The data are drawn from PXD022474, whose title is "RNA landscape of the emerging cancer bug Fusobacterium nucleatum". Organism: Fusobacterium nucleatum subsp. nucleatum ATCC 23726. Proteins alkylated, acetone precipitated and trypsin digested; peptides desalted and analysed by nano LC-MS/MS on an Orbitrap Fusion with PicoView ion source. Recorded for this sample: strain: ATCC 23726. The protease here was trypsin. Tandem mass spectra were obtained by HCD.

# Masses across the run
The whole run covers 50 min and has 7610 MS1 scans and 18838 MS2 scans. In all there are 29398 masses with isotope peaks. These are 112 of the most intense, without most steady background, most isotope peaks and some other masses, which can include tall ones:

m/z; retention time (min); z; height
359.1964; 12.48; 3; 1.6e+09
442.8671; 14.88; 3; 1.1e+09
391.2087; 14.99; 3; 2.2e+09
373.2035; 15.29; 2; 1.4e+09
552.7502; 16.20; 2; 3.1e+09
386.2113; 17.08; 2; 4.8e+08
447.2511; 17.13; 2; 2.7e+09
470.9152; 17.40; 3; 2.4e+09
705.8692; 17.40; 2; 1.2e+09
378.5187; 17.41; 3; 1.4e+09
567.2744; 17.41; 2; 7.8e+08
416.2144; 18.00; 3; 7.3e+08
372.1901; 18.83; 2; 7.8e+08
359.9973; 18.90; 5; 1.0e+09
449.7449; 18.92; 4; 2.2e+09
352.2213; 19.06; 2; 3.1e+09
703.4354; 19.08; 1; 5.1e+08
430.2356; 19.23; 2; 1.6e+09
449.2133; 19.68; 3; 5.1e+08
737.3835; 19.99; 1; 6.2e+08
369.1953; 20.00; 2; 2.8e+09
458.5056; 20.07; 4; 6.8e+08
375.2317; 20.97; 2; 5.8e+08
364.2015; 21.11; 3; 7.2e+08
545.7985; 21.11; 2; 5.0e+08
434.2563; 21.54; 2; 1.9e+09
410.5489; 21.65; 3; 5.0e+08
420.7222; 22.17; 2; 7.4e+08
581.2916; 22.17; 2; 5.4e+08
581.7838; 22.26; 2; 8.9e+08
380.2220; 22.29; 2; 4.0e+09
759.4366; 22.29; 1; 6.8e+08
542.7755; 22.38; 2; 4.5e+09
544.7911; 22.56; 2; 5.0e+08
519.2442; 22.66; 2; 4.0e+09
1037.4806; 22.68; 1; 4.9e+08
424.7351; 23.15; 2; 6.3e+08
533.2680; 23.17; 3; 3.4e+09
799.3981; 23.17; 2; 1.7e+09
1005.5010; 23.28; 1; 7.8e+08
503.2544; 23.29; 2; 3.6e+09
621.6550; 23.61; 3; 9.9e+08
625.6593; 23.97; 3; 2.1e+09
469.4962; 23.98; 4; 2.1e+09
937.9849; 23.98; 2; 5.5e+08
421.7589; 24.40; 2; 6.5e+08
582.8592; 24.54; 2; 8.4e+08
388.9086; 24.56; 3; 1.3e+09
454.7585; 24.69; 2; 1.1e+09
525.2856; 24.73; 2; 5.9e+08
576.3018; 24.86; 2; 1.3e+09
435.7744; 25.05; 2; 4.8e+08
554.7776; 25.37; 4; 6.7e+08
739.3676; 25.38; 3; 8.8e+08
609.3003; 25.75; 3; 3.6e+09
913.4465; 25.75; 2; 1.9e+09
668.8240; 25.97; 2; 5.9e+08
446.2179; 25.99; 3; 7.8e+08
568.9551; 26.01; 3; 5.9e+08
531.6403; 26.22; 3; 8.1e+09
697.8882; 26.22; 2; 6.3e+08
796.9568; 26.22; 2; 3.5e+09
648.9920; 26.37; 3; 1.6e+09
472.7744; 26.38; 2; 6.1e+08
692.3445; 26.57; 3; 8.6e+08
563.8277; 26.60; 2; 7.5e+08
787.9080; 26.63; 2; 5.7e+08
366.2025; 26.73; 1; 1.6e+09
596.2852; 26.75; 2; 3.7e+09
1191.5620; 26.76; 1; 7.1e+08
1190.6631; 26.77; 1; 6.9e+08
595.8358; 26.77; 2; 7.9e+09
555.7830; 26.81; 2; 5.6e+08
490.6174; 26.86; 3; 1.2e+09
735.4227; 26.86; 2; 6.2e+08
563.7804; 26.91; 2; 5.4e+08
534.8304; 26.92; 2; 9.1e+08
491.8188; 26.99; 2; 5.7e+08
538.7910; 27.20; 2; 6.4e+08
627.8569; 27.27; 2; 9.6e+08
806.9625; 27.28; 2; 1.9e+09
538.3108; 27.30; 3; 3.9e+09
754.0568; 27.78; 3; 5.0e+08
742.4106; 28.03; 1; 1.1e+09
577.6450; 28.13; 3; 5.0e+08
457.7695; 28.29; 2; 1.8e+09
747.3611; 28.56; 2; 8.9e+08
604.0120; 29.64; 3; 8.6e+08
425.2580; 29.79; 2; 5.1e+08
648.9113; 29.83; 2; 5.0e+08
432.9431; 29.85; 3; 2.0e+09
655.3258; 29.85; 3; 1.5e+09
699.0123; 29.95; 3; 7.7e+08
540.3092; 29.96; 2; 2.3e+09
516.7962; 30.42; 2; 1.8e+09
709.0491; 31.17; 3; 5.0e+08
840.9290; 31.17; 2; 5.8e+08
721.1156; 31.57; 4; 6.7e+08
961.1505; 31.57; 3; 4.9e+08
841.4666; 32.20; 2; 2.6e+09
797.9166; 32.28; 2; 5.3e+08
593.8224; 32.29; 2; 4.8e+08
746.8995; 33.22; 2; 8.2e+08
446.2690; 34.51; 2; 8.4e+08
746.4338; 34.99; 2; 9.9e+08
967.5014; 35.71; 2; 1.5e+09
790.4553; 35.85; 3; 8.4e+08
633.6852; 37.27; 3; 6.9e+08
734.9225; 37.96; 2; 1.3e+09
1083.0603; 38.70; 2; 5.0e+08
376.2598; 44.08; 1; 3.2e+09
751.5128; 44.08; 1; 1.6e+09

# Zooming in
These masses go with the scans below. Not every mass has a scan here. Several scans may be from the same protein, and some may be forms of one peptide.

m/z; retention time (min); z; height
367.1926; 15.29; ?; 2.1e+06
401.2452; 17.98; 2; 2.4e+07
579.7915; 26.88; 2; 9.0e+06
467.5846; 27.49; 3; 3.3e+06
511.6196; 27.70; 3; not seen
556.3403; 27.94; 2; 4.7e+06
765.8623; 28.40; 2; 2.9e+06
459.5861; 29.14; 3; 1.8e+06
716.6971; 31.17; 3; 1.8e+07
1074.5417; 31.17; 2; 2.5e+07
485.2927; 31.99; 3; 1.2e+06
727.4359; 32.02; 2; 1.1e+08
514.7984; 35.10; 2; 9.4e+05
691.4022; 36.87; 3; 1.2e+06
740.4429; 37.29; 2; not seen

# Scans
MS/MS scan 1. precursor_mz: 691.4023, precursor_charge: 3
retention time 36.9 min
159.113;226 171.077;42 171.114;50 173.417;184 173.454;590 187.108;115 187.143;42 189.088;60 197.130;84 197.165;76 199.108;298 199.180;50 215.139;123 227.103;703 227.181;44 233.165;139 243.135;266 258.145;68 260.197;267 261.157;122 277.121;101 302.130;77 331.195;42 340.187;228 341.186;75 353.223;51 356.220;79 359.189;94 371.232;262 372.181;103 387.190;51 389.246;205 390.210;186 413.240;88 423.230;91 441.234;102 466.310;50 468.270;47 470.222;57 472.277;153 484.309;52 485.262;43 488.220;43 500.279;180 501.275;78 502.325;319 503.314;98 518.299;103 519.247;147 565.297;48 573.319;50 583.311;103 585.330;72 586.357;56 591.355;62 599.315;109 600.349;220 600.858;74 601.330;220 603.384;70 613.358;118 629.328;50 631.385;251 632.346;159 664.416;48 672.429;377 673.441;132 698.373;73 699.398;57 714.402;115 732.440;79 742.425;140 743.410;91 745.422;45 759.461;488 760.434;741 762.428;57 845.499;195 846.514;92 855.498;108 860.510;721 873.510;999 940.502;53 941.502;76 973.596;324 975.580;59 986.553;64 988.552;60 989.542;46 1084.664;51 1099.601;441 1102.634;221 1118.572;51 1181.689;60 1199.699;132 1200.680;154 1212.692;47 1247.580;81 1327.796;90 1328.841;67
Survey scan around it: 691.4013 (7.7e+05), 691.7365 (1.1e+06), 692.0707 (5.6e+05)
Suggested sequence: KLFEIEIPEITSGIIEIK
ID confidence: firm
Protein: Transcription termination/antitermination protein NusA (nusA, D5RDJ3)
Fragment assignments: int TS-H2O at 171.077; int GI at 171.114; int IT-CO at 187.143; int TS at 189.088; int IT-H2O at 197.130; int PE-CO at 199.108; int IT at 215.139; int PE at 227.103; int EI at 243.135; int SGI at 258.145; y2 at 260.197; int FE at 277.121; int EIP at 340.187; int IEI at 356.220; y3-H2O at 371.232; y3 at 389.246; int GIIE at 413.240; int PEIT at 441.234; y4-H2O at 484.309; int EIEI at 485.262; b4-NH3 at 501.275; y4 at 502.325; b4 at 518.299; int FEIE at 519.247; y11^2 at 600.349; a5 at 603.384; b5 at 631.385; y6 at 672.429; b6-H2O at 742.425; y7 at 759.461; b6 at 760.434; b7-H2O at 855.498; y8 at 860.510; b7 at 873.510; y9 at 973.596; b9 at 1099.601; y10 at 1102.634; y11-H2O at 1181.689; y11 at 1199.699; b10 at 1212.692

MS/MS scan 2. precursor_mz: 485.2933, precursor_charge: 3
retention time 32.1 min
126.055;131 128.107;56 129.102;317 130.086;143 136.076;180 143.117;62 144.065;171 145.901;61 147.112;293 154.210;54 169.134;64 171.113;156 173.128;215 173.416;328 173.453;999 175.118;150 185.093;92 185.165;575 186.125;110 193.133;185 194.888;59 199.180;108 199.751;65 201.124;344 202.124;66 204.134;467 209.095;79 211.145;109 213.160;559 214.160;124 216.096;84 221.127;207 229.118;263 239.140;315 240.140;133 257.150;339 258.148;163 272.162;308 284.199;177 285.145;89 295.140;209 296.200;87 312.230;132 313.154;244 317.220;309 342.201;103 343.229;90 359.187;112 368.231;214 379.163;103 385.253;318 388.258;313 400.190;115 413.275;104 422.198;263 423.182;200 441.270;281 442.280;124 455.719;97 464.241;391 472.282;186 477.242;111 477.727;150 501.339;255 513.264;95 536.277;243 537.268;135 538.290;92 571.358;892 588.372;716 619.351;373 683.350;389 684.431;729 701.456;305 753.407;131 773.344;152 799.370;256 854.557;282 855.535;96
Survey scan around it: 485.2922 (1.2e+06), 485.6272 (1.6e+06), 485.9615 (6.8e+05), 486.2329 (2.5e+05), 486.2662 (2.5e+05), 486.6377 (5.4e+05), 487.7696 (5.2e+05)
Suggested sequence: VLVEPSQLSLAIGK
ID confidence: firm
Protein: Transcription termination/antitermination protein NusA (nusA, D5RDJ3)
Fragment assignments: y1-H2O at 129.102; y1-NH3 at 130.086; y1 at 147.112; a2 at 185.165; y2-H2O at 186.125; y2 at 204.134; b2 at 213.160; int SLA at 272.162; int PSQ-H2O at 295.140; b3 at 312.230; int PSQ at 313.154; y3 at 317.220; int LVE at 342.201; y4 at 388.258; a4 at 413.275; b4 at 441.270; y5 at 501.339; int PSQLS at 513.264; y6 at 588.372; y7-NH3 at 684.431; y7 at 701.456; b7 at 753.407

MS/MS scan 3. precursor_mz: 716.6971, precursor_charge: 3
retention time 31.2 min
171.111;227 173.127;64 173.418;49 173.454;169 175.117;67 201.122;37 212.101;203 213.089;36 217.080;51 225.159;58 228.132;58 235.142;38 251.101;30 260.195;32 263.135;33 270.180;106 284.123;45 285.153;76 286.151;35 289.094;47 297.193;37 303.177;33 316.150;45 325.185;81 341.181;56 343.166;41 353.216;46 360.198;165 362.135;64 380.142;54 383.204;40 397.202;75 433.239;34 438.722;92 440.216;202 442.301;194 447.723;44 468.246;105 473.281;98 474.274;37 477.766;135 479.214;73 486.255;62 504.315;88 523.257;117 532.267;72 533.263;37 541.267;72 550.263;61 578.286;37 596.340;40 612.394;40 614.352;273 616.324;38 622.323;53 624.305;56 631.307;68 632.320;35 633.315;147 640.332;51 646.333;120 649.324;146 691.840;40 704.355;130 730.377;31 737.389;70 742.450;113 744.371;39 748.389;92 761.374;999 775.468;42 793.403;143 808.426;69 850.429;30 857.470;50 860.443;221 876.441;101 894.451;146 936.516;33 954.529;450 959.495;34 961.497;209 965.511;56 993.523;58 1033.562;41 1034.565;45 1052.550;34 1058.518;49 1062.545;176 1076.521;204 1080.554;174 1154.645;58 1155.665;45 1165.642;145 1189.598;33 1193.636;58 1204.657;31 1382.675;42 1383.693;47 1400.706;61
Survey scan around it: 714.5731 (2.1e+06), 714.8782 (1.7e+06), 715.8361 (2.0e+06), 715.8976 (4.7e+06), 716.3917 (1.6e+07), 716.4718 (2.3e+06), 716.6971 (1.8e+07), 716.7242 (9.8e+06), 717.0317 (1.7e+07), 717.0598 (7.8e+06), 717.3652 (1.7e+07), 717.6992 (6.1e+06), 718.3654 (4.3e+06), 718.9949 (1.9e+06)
Suggested sequence: VAVYSEVPNIDTVGAC(+57.02)IGQR
ID confidence: firm
Protein: Transcription termination/antitermination protein NusA (nusA, D5RDJ3)
Fragment assignments: b2 at 171.111; y1 at 175.117; b3 at 270.180; y2-NH3 at 286.151; y2 at 303.177; int SEV at 316.150; int PNI at 325.185; y3-NH3 at 343.166; y3 at 360.198; b4 at 433.239; int EVPN at 440.216; y4 at 473.281; int VYSE at 479.214; b6-H2O at 631.307; y5 at 633.315; int PNIDTV at 640.332; b6 at 649.324; y13-H2O^2 at 691.840; y6 at 704.355; b7-H2O at 730.377; b7 at 748.389; y7 at 761.374; y8 at 860.443; b9 at 959.495; y9 at 961.497; y10-H2O at 1058.518; y10 at 1076.521; y11 at 1189.598; y13-H2O at 1382.675; y13-NH3 at 1383.693; y13 at 1400.706

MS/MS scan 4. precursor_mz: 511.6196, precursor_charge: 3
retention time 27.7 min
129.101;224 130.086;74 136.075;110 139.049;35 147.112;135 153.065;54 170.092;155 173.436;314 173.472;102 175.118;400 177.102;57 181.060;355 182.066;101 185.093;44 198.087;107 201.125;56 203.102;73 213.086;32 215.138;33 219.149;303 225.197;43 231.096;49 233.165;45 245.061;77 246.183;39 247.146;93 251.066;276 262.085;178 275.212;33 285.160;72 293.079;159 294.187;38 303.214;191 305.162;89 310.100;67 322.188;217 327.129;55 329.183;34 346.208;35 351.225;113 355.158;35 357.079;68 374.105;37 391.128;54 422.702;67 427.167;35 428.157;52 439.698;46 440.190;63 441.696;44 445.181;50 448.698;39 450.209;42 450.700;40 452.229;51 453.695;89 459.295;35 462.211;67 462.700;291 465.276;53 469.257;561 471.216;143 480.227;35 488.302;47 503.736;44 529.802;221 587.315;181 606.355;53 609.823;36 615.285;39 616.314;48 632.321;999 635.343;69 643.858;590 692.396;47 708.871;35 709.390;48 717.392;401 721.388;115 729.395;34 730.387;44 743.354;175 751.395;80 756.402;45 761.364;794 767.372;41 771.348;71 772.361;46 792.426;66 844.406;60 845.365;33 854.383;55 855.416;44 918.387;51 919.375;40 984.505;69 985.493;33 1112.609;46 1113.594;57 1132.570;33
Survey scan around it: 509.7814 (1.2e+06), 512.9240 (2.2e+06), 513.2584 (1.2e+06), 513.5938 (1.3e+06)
Suggested sequence: VFLDEIDRIEKR
ID confidence: firm
Protein: Adenylosuccinate synthetase (purA, O68581)
Fragment assignments: y1 at 175.118; a2 at 219.149; b2 at 247.146; y2 at 303.214; y5^2 at 351.225; y7^2 at 465.276; y8^2 at 529.802; y9^2 at 587.315; y10-NH3^2 at 635.343; y10^2 at 643.858; y11-NH3^2 at 708.871
Apparently also in the isolation window: NM(+15.99)EYFFR (2+), giving b2 at 262.085; y2 at 322.188; b3 at 391.128; y3 at 469.257; y4 at 632.321; y5 at 761.364

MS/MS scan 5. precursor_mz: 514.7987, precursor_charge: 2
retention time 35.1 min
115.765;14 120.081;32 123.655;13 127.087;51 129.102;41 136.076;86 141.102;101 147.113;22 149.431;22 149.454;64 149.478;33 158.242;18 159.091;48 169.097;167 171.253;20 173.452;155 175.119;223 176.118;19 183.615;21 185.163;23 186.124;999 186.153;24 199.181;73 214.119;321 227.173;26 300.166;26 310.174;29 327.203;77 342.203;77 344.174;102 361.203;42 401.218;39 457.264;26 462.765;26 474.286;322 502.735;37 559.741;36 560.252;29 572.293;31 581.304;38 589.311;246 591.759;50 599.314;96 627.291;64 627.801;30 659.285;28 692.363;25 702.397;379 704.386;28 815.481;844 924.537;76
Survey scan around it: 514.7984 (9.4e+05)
Suggested sequence: NVLIDLWR
ID confidence: firm
Protein: Threonine--tRNA ligase (thrS, Q8RFS6)
Fragment assignments: immonium W at 159.091; y1 at 175.119; a2 at 186.124; b2 at 214.119; b3-NH3 at 310.174; b3 at 327.203; int LID at 342.203; y2-NH3 at 344.174; y2 at 361.203; y3-NH3 at 457.264; y3 at 474.286; y4-NH3 at 572.293; y4 at 589.311; y5 at 702.397; y6 at 815.481

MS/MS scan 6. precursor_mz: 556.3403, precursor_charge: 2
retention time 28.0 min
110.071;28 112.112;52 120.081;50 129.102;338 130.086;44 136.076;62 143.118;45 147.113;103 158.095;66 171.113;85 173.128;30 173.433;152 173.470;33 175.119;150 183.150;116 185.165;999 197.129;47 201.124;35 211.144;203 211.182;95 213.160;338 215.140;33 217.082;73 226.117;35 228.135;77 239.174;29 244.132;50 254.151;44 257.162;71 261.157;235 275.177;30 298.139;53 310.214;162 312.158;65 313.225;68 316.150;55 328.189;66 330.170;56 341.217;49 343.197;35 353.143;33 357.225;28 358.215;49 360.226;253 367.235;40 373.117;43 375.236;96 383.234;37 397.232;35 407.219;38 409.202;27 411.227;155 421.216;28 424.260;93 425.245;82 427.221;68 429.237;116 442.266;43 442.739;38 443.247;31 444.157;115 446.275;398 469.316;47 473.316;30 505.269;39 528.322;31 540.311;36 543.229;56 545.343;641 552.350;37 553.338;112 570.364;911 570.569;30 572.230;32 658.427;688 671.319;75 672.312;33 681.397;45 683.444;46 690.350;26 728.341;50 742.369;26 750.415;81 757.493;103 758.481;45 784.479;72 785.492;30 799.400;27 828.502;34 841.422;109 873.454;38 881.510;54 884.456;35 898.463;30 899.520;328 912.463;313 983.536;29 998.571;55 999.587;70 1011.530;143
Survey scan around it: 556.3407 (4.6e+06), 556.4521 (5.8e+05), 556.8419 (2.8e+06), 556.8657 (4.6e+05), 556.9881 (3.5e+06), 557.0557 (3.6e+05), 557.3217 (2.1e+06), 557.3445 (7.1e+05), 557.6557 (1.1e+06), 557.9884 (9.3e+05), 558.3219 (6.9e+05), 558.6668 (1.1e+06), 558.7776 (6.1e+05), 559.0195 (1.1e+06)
Suggested sequence: IVDTIPIVNK
ID confidence: firm
Protein: Adenylosuccinate synthetase (purA, O68581)
Fragment assignments: y1-H2O at 129.102; y1-NH3 at 130.086; y1 at 147.113; a2 at 185.165; b2 at 213.160; y2-NH3 at 244.132; y2 at 261.157; int VDT-H2O at 298.139; int PIV at 310.214; int VDT at 316.150; b3 at 328.189; y3-NH3 at 343.197; y3 at 360.226; b4-H2O at 411.227; int PIVN at 424.260; int DTIP at 427.221; b4 at 429.237; y4 at 473.316; y5-NH3 at 553.338; y5 at 570.364; y6 at 683.444; y7 at 784.479; y8-H2O at 881.510; y8 at 899.520; y9 at 998.571

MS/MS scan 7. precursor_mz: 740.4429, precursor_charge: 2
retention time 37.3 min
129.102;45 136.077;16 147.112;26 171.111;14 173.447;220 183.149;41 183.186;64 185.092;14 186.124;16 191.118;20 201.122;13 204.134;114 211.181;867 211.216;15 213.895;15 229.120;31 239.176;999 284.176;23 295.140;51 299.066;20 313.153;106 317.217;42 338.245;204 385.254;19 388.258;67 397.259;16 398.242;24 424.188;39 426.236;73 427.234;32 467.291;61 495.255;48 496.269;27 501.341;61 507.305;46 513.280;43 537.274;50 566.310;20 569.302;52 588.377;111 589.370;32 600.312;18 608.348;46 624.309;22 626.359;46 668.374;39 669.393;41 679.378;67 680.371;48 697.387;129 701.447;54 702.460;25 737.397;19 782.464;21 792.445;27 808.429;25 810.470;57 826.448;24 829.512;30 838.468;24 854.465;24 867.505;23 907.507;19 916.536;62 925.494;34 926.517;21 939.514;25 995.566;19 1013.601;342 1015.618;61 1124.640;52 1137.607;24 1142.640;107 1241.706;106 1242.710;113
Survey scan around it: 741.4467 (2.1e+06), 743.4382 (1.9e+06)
Relative to scan 2, this peptide measures about 26.01 Da heavier. Shared peaks include scan 2's y1, y2, y3, y4, y5, y6 and y7. Shifted by that mass: that scan's b2 to 239.176, b3 to 338.245, b4 to 467.291.
Suggested sequence: (+26.02)-VLVEPSQLSLAIGK
ID confidence: good
Protein: Transcription termination/antitermination protein NusA (nusA, D5RDJ3)
Fragment assignments: y1-H2O at 129.102; y1 at 147.112; int IG at 171.111; int PS at 185.092; y2-H2O at 186.124; int LS at 201.122; y2 at 204.134; a2 at 211.181; int VE at 229.120; b2 at 239.176; int PSQ-H2O at 295.140; int PSQ at 313.153; y3 at 317.217; b3 at 338.245; y4 at 388.258; int PSQL at 426.236; b4 at 467.291; y5 at 501.341; y10^2 at 507.305; y6 at 588.377; y13-NH3^2 at 669.393; y7 at 701.447; y8 at 829.512; y9 at 916.536; y10 at 1013.601; y11-H2O at 1124.640; y11 at 1142.640; y12 at 1241.706; y12+i at 1242.710

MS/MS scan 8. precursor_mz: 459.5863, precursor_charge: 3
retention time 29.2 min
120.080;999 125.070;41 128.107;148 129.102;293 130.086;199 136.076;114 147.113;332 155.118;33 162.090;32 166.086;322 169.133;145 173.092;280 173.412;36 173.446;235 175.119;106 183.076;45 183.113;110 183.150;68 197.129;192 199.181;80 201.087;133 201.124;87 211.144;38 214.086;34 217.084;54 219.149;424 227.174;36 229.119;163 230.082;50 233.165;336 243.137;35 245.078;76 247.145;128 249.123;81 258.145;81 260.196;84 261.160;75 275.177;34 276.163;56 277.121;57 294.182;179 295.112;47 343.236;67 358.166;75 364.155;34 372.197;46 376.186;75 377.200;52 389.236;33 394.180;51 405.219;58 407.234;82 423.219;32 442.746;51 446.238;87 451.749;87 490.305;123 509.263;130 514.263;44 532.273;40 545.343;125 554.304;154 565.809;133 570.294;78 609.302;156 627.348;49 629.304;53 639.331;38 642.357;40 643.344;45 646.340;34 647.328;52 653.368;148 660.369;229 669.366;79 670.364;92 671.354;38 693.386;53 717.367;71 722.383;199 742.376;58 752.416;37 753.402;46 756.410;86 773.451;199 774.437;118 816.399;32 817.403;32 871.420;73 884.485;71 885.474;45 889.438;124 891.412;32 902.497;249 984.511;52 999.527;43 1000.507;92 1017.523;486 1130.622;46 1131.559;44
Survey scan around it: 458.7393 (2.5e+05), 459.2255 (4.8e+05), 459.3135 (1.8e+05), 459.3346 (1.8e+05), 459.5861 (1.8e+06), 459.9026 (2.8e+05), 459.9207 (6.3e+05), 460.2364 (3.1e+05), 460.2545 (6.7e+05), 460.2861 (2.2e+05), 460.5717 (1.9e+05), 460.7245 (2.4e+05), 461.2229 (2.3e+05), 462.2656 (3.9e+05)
Against scan 4, the neutral mass is about 156.10 Da lighter. Recurring here: that scan's b2. Moved by the same mass, divided by the ion's charge: that scan's y2 to 147.113 (y1 here), y8^2 to 451.749 (y7^2 here), y9^2 to 509.263 (y8^2 here), y10^2 to 565.809 (y9^2 here).
Suggested sequence: VFLDEIDRIEK
ID confidence: firm
Protein: Adenylosuccinate synthetase (purA, O68581)
Fragment assignments: immonium F at 120.080; y1-H2O at 129.102; y1-NH3 at 130.086; y1 at 147.113; a2 at 219.149; b2 at 247.145; y2-H2O at 258.145; int FLD at 376.186; y3 at 389.236; y7-H2O^2 at 442.746; y7^2 at 451.749; y8^2 at 509.263; int EIDR at 514.263; y4 at 545.343; y9^2 at 565.809; y10^2 at 639.331; y5-H2O at 642.357; y5-NH3 at 643.344; y5 at 660.369; y6 at 773.451; y7-H2O at 884.485; y7-NH3 at 885.474; y7 at 902.497; y8-H2O at 999.527; y8-NH3 at 1000.507; y8 at 1017.523; y9 at 1130.622

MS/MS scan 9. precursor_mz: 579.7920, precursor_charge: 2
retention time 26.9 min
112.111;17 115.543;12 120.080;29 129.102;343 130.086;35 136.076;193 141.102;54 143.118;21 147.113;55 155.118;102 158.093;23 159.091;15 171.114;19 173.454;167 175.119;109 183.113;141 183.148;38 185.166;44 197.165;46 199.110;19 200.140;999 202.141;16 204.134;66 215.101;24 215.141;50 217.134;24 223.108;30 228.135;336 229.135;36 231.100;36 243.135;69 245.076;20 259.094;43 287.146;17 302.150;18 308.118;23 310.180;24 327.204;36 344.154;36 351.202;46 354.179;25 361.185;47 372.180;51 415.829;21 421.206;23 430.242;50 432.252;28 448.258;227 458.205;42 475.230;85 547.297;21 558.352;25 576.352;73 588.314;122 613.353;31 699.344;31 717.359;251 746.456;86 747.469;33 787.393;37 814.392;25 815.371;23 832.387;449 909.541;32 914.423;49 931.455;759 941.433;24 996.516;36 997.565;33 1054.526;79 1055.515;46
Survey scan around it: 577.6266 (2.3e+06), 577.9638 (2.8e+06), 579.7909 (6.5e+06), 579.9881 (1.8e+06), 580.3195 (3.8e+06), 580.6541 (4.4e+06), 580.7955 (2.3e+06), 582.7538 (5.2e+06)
Suggested sequence: NIVDELNGER
ID confidence: firm
Protein: Transcription termination/antitermination protein NusA (nusA, D5RDJ3)
Fragment assignments: y1-NH3 at 158.093; y1 at 175.119; a2 at 200.140; int EL-CO at 215.141; b2 at 228.135; int EL at 243.135; int DE at 245.076; b3-NH3 at 310.180; b3 at 327.204; y3-NH3 at 344.154; y3 at 361.185; y4-NH3 at 458.205; y4 at 475.230; y5 at 588.314; y6-H2O at 699.344; y6 at 717.359; y7 at 832.387; y8-NH3 at 914.423; y8 at 931.455
Apparently also in the isolation window: KIEELESYGIKPFGK (3+), giving y1 at 147.113; y2 at 204.134; y3 at 351.202; y4 at 448.258; y5 at 576.352; y7 at 746.456

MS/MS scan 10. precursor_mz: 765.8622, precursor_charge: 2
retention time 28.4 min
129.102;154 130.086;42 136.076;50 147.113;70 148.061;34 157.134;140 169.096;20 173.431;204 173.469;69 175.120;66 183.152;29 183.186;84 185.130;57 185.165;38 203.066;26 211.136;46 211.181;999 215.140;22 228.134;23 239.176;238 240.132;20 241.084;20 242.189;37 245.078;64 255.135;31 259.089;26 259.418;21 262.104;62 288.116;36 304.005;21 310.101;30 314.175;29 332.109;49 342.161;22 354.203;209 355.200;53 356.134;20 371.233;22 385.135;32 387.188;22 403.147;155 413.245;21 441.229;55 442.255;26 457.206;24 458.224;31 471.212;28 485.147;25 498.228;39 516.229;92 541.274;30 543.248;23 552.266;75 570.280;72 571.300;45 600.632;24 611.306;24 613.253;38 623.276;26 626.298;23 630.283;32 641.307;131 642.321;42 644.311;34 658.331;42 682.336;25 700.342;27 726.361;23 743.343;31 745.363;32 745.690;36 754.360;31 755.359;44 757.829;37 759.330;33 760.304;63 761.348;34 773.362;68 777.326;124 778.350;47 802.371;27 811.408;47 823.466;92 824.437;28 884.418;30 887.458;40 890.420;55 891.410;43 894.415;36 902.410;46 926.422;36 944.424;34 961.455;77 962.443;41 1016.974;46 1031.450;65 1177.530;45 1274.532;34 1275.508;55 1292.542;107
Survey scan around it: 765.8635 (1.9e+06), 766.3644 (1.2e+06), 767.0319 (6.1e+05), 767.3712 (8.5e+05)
Suggested sequence: (+26.02)-VIDSEALKEEENE
ID confidence: good
Protein: Transcription termination/antitermination protein NusA (nusA, D5RDJ3)
Fragment assignments: y1 at 148.061; int AL-CO at 157.134; int AL at 185.130; int DS at 203.066; a2 at 211.181; b2 at 239.176; int LK at 242.189; y2-NH3 at 245.078; y2 at 262.104; int DSE at 332.109; b3 at 354.203; int KEE at 387.188; int DSEA at 403.147; b4 at 441.229; int KEEE at 516.229; b5-H2O at 552.266; b5 at 570.280; b11-H2O^2 at 626.298; b6 at 641.307; y6-H2O at 759.330; y6-NH3 at 760.304; y6 at 777.326; y7 at 890.420; y8-NH3 at 944.424; y8 at 961.455; y10 at 1177.530; y11-H2O at 1274.532; y11-NH3 at 1275.508; y11 at 1292.542

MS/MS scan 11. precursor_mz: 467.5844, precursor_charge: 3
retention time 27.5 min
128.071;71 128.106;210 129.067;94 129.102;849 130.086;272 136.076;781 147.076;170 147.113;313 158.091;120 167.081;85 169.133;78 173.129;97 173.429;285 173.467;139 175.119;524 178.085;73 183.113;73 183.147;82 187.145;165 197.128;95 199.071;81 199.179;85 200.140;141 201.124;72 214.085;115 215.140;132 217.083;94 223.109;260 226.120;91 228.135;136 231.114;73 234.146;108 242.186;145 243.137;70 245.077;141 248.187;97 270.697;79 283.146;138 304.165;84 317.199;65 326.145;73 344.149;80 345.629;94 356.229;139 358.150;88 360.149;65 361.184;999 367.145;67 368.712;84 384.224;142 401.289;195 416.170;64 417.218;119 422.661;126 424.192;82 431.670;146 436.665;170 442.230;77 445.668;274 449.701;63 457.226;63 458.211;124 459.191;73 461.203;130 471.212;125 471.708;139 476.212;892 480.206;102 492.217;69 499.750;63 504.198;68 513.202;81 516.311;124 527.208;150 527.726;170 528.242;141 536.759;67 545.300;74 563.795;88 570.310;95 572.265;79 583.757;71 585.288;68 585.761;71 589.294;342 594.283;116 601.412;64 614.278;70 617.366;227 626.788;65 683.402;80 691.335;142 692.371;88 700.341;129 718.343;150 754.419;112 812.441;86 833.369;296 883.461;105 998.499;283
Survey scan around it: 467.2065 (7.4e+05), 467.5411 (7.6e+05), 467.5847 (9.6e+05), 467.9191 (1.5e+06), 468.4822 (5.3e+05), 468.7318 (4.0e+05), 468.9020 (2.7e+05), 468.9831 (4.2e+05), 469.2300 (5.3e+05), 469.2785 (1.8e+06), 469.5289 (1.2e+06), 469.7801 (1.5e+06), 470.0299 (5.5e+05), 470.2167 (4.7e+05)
Suggested sequence: IKNIVDELN(+0.98)GER
ID confidence: firm
Protein: Transcription termination/antitermination protein NusA (nusA, D5RDJ3)
Fragment assignments: y1-NH3 at 158.091; y1 at 175.119; b2 at 242.186; y2 at 304.165; b3 at 356.229; y3 at 361.184; int NIVD at 442.230; int IVDE at 457.226; y8-NH3^2 at 458.211; y4-NH3 at 459.191; y4 at 476.212; y5-NH3 at 572.265; y5 at 589.294; b6 at 683.402; y6 at 718.343; b7 at 812.441; y7 at 833.369

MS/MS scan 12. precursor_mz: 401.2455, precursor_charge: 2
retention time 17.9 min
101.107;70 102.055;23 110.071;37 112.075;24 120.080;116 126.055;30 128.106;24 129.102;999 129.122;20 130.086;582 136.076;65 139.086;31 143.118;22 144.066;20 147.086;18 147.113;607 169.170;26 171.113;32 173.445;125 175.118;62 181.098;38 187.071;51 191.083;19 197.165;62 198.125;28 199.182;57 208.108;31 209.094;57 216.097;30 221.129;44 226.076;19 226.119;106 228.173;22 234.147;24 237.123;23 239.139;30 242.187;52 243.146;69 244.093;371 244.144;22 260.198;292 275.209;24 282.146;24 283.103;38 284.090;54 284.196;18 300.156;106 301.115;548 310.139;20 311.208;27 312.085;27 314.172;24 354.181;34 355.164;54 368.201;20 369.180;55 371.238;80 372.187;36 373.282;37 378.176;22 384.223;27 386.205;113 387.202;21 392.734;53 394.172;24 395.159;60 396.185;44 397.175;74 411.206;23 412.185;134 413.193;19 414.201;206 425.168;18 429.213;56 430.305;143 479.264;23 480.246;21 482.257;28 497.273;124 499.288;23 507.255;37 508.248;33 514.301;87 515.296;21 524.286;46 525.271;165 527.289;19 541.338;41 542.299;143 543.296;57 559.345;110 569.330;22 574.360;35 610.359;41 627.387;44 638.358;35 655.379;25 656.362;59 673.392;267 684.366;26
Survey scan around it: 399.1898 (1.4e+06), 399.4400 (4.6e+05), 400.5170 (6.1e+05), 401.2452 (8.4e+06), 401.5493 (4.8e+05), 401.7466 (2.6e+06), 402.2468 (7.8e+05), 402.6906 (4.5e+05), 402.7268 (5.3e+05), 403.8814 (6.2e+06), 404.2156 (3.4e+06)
Suggested sequence: KNEGLLK
ID confidence: firm
Protein: Transcription termination/antitermination protein NusA (nusA, D5RDJ3)
Fragment assignments: a1 at 101.107; immonium E at 102.055; y1-H2O at 129.102; y1-NH3 at 130.086; y1 at 147.113; b2-NH3 at 226.119; y2-H2O at 242.187; b2 at 243.146; y2 at 260.198; int EGL-H2O at 282.146; int NEG-H2O at 283.103; int GLL at 284.196; int EGL at 300.156; int NEG at 301.115; b3-H2O at 354.181; b3-NH3 at 355.164; b3 at 372.187; y3 at 373.282; p-NH3^2 at 392.734; b4-H2O at 411.206; b4-NH3 at 412.185; int NEGL at 414.201; b4 at 429.213; y4 at 430.305; a5 at 514.301; b5-H2O at 524.286; b5-NH3 at 525.271; y5-H2O at 541.338; b5 at 542.299; y5 at 559.345; a6 at 627.387; b6-NH3 at 638.358; b6 at 655.379; y6-NH3 at 656.362; y6 at 673.392

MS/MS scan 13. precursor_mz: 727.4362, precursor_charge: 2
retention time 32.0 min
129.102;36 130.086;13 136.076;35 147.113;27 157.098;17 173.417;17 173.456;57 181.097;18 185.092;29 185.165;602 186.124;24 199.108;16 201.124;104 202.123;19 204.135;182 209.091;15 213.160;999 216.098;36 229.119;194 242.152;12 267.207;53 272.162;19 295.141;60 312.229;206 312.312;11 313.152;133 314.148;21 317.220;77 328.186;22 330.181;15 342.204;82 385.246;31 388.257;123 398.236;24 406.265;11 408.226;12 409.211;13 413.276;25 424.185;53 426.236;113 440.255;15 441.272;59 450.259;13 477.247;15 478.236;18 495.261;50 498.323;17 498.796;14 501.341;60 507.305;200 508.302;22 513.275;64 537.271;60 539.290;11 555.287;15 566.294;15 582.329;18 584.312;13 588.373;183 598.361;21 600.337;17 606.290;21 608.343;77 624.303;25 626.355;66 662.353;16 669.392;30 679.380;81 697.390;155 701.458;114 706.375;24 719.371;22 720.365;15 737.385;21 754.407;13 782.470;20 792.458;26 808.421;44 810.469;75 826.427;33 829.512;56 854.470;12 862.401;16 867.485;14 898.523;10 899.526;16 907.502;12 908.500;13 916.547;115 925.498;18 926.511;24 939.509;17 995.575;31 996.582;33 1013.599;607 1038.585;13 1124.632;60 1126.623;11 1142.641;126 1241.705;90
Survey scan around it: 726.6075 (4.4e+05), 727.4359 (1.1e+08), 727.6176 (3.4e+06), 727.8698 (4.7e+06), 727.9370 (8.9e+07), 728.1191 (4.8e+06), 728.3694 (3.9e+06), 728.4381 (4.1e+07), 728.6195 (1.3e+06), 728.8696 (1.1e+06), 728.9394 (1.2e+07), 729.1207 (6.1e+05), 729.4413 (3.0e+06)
The same neutral mass as scan 2, in a different charge state and at about the same time. Recurring here: scan 2's b4, y1, y2, y3, y4, y5, y6 and y7.
Suggested sequence: VLVEPSQLSLAIGK
ID confidence: firm
Protein: Transcription termination/antitermination protein NusA (nusA, D5RDJ3)
Fragment assignments: y1-H2O at 129.102; y1-NH3 at 130.086; y1 at 147.113; int PS-CO at 157.098; int PS at 185.092; a2 at 185.165; y2-H2O at 186.124; int LS at 201.124; y2 at 204.135; b2 at 213.160; int SQ at 216.098; int VE at 229.119; int QL at 242.152; int SLA at 272.162; int PSQ-H2O at 295.141; b3 at 312.229; int PSQ at 313.152; y3 at 317.220; int LVE at 342.204; int LSLA at 385.246; y4 at 388.257; a4 at 413.276; int PSQL at 426.236; b4 at 441.272; y10-NH3^2 at 498.796; y5 at 501.341; y10^2 at 507.305; y6 at 588.373; int PSQLSL at 626.355; y13-NH3^2 at 669.392; y7 at 701.458; y8 at 829.512; y9-NH3 at 899.526; y9 at 916.547; y10-NH3 at 996.582; y10 at 1013.599; y11-H2O at 1124.632; y11 at 1142.641; y12 at 1241.705

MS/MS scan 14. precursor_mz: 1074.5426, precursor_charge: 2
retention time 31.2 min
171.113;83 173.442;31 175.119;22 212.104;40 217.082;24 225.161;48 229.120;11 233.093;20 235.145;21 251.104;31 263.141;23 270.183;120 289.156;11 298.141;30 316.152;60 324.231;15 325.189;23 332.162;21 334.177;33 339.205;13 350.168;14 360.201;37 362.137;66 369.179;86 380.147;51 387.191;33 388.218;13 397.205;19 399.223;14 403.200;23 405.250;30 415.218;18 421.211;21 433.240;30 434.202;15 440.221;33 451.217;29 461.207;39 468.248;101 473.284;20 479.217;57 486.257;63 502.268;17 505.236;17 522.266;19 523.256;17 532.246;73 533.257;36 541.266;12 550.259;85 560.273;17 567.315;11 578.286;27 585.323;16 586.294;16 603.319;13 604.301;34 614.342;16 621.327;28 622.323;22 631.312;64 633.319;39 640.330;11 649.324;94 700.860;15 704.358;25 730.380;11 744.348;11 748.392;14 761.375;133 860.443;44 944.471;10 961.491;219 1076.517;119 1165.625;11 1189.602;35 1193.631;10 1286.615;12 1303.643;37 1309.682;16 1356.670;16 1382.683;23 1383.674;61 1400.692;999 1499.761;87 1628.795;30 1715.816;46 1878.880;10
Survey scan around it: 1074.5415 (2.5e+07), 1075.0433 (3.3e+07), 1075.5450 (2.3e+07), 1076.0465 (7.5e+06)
The same neutral mass as scan 3, in a different charge state and at about the same time. Recurring here: that scan's y5, y6, y7, y8, y9, y10, y11 and y13.
Suggested sequence: VAVYSEVPNIDTVGAC(+57.02)IGQR
ID confidence: firm
Protein: Transcription termination/antitermination protein NusA (nusA, D5RDJ3)
Fragment assignments: b2 at 171.113; y1 at 175.119; int PN at 212.104; int SE at 217.082; int EV at 229.120; int YS-H2O at 233.093; int VY-CO at 235.145; int YS at 251.104; int VY at 263.141; b3 at 270.183; int SEV-H2O at 298.141; int SEV at 316.152; int PNI at 325.189; int AVY at 334.177; y3 at 360.201; int YSE-H2O at 362.137; int YSE at 380.147; a4 at 405.250; int AVYS at 421.211; b4 at 433.240; y4 at 473.284; int VYSE at 479.217; b5-H2O at 502.268; int PNIDT at 541.266; y11-H2O^2 at 586.294; a6 at 621.327; b6-H2O at 631.312; y5 at 633.319; int PNIDTV at 640.330; b6 at 649.324; y13^2 at 700.860; y6 at 704.358; b7-H2O at 730.380; y7-NH3 at 744.348; b7 at 748.392; y7 at 761.375; y8 at 860.443; y9-NH3 at 944.471; y9 at 961.491; y10 at 1076.517; y11 at 1189.602; y12-NH3 at 1286.615; y12 at 1303.643; y13-H2O at 1382.683; y13-NH3 at 1383.674; y13 at 1400.692; y14 at 1499.761; y15 at 1628.795; y16 at 1715.816; y17 at 1878.880

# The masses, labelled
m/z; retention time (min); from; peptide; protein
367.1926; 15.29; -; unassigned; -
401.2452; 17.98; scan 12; KNEGLLK; nusA
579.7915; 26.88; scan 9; NIVDELNGER; nusA
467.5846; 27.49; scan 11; IKNIVDELN(+0.98)GER; nusA
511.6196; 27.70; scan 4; VFLDEIDRIEKR; purA
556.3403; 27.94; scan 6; IVDTIPIVNK; purA
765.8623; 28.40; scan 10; (+26.02)-VIDSEALKEEENE; nusA
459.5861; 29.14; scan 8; VFLDEIDRIEK; purA
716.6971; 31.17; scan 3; VAVYSEVPNIDTVGAC(+57.02)IGQR; nusA
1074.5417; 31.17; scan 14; VAVYSEVPNIDTVGAC(+57.02)IGQR; nusA
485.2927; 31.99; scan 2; VLVEPSQLSLAIGK; nusA
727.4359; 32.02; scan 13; VLVEPSQLSLAIGK; nusA
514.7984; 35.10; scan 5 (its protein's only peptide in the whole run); NVLIDLWR; thrS (rests on one peptide)
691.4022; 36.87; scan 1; KLFEIEIPEITSGIIEIK; nusA
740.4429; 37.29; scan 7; (+26.02)-VLVEPSQLSLAIGK; nusA

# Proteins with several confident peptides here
- Scans 1, 2, 3, 7, 9, 10, 11, 12, 13 and 14: 7 peptides of Transcription termination/antitermination protein NusA (nusA, D5RDJ3). These scans cover residues 206-230, 242-261, 265-276, 312-325 and 345-357 of its 357 residues.
- Scans 4, 6 and 8: 3 peptides of Adenylosuccinate synthetase (purA, O68581). These scans cover residues 77-88 and 199-208 of its 425 residues.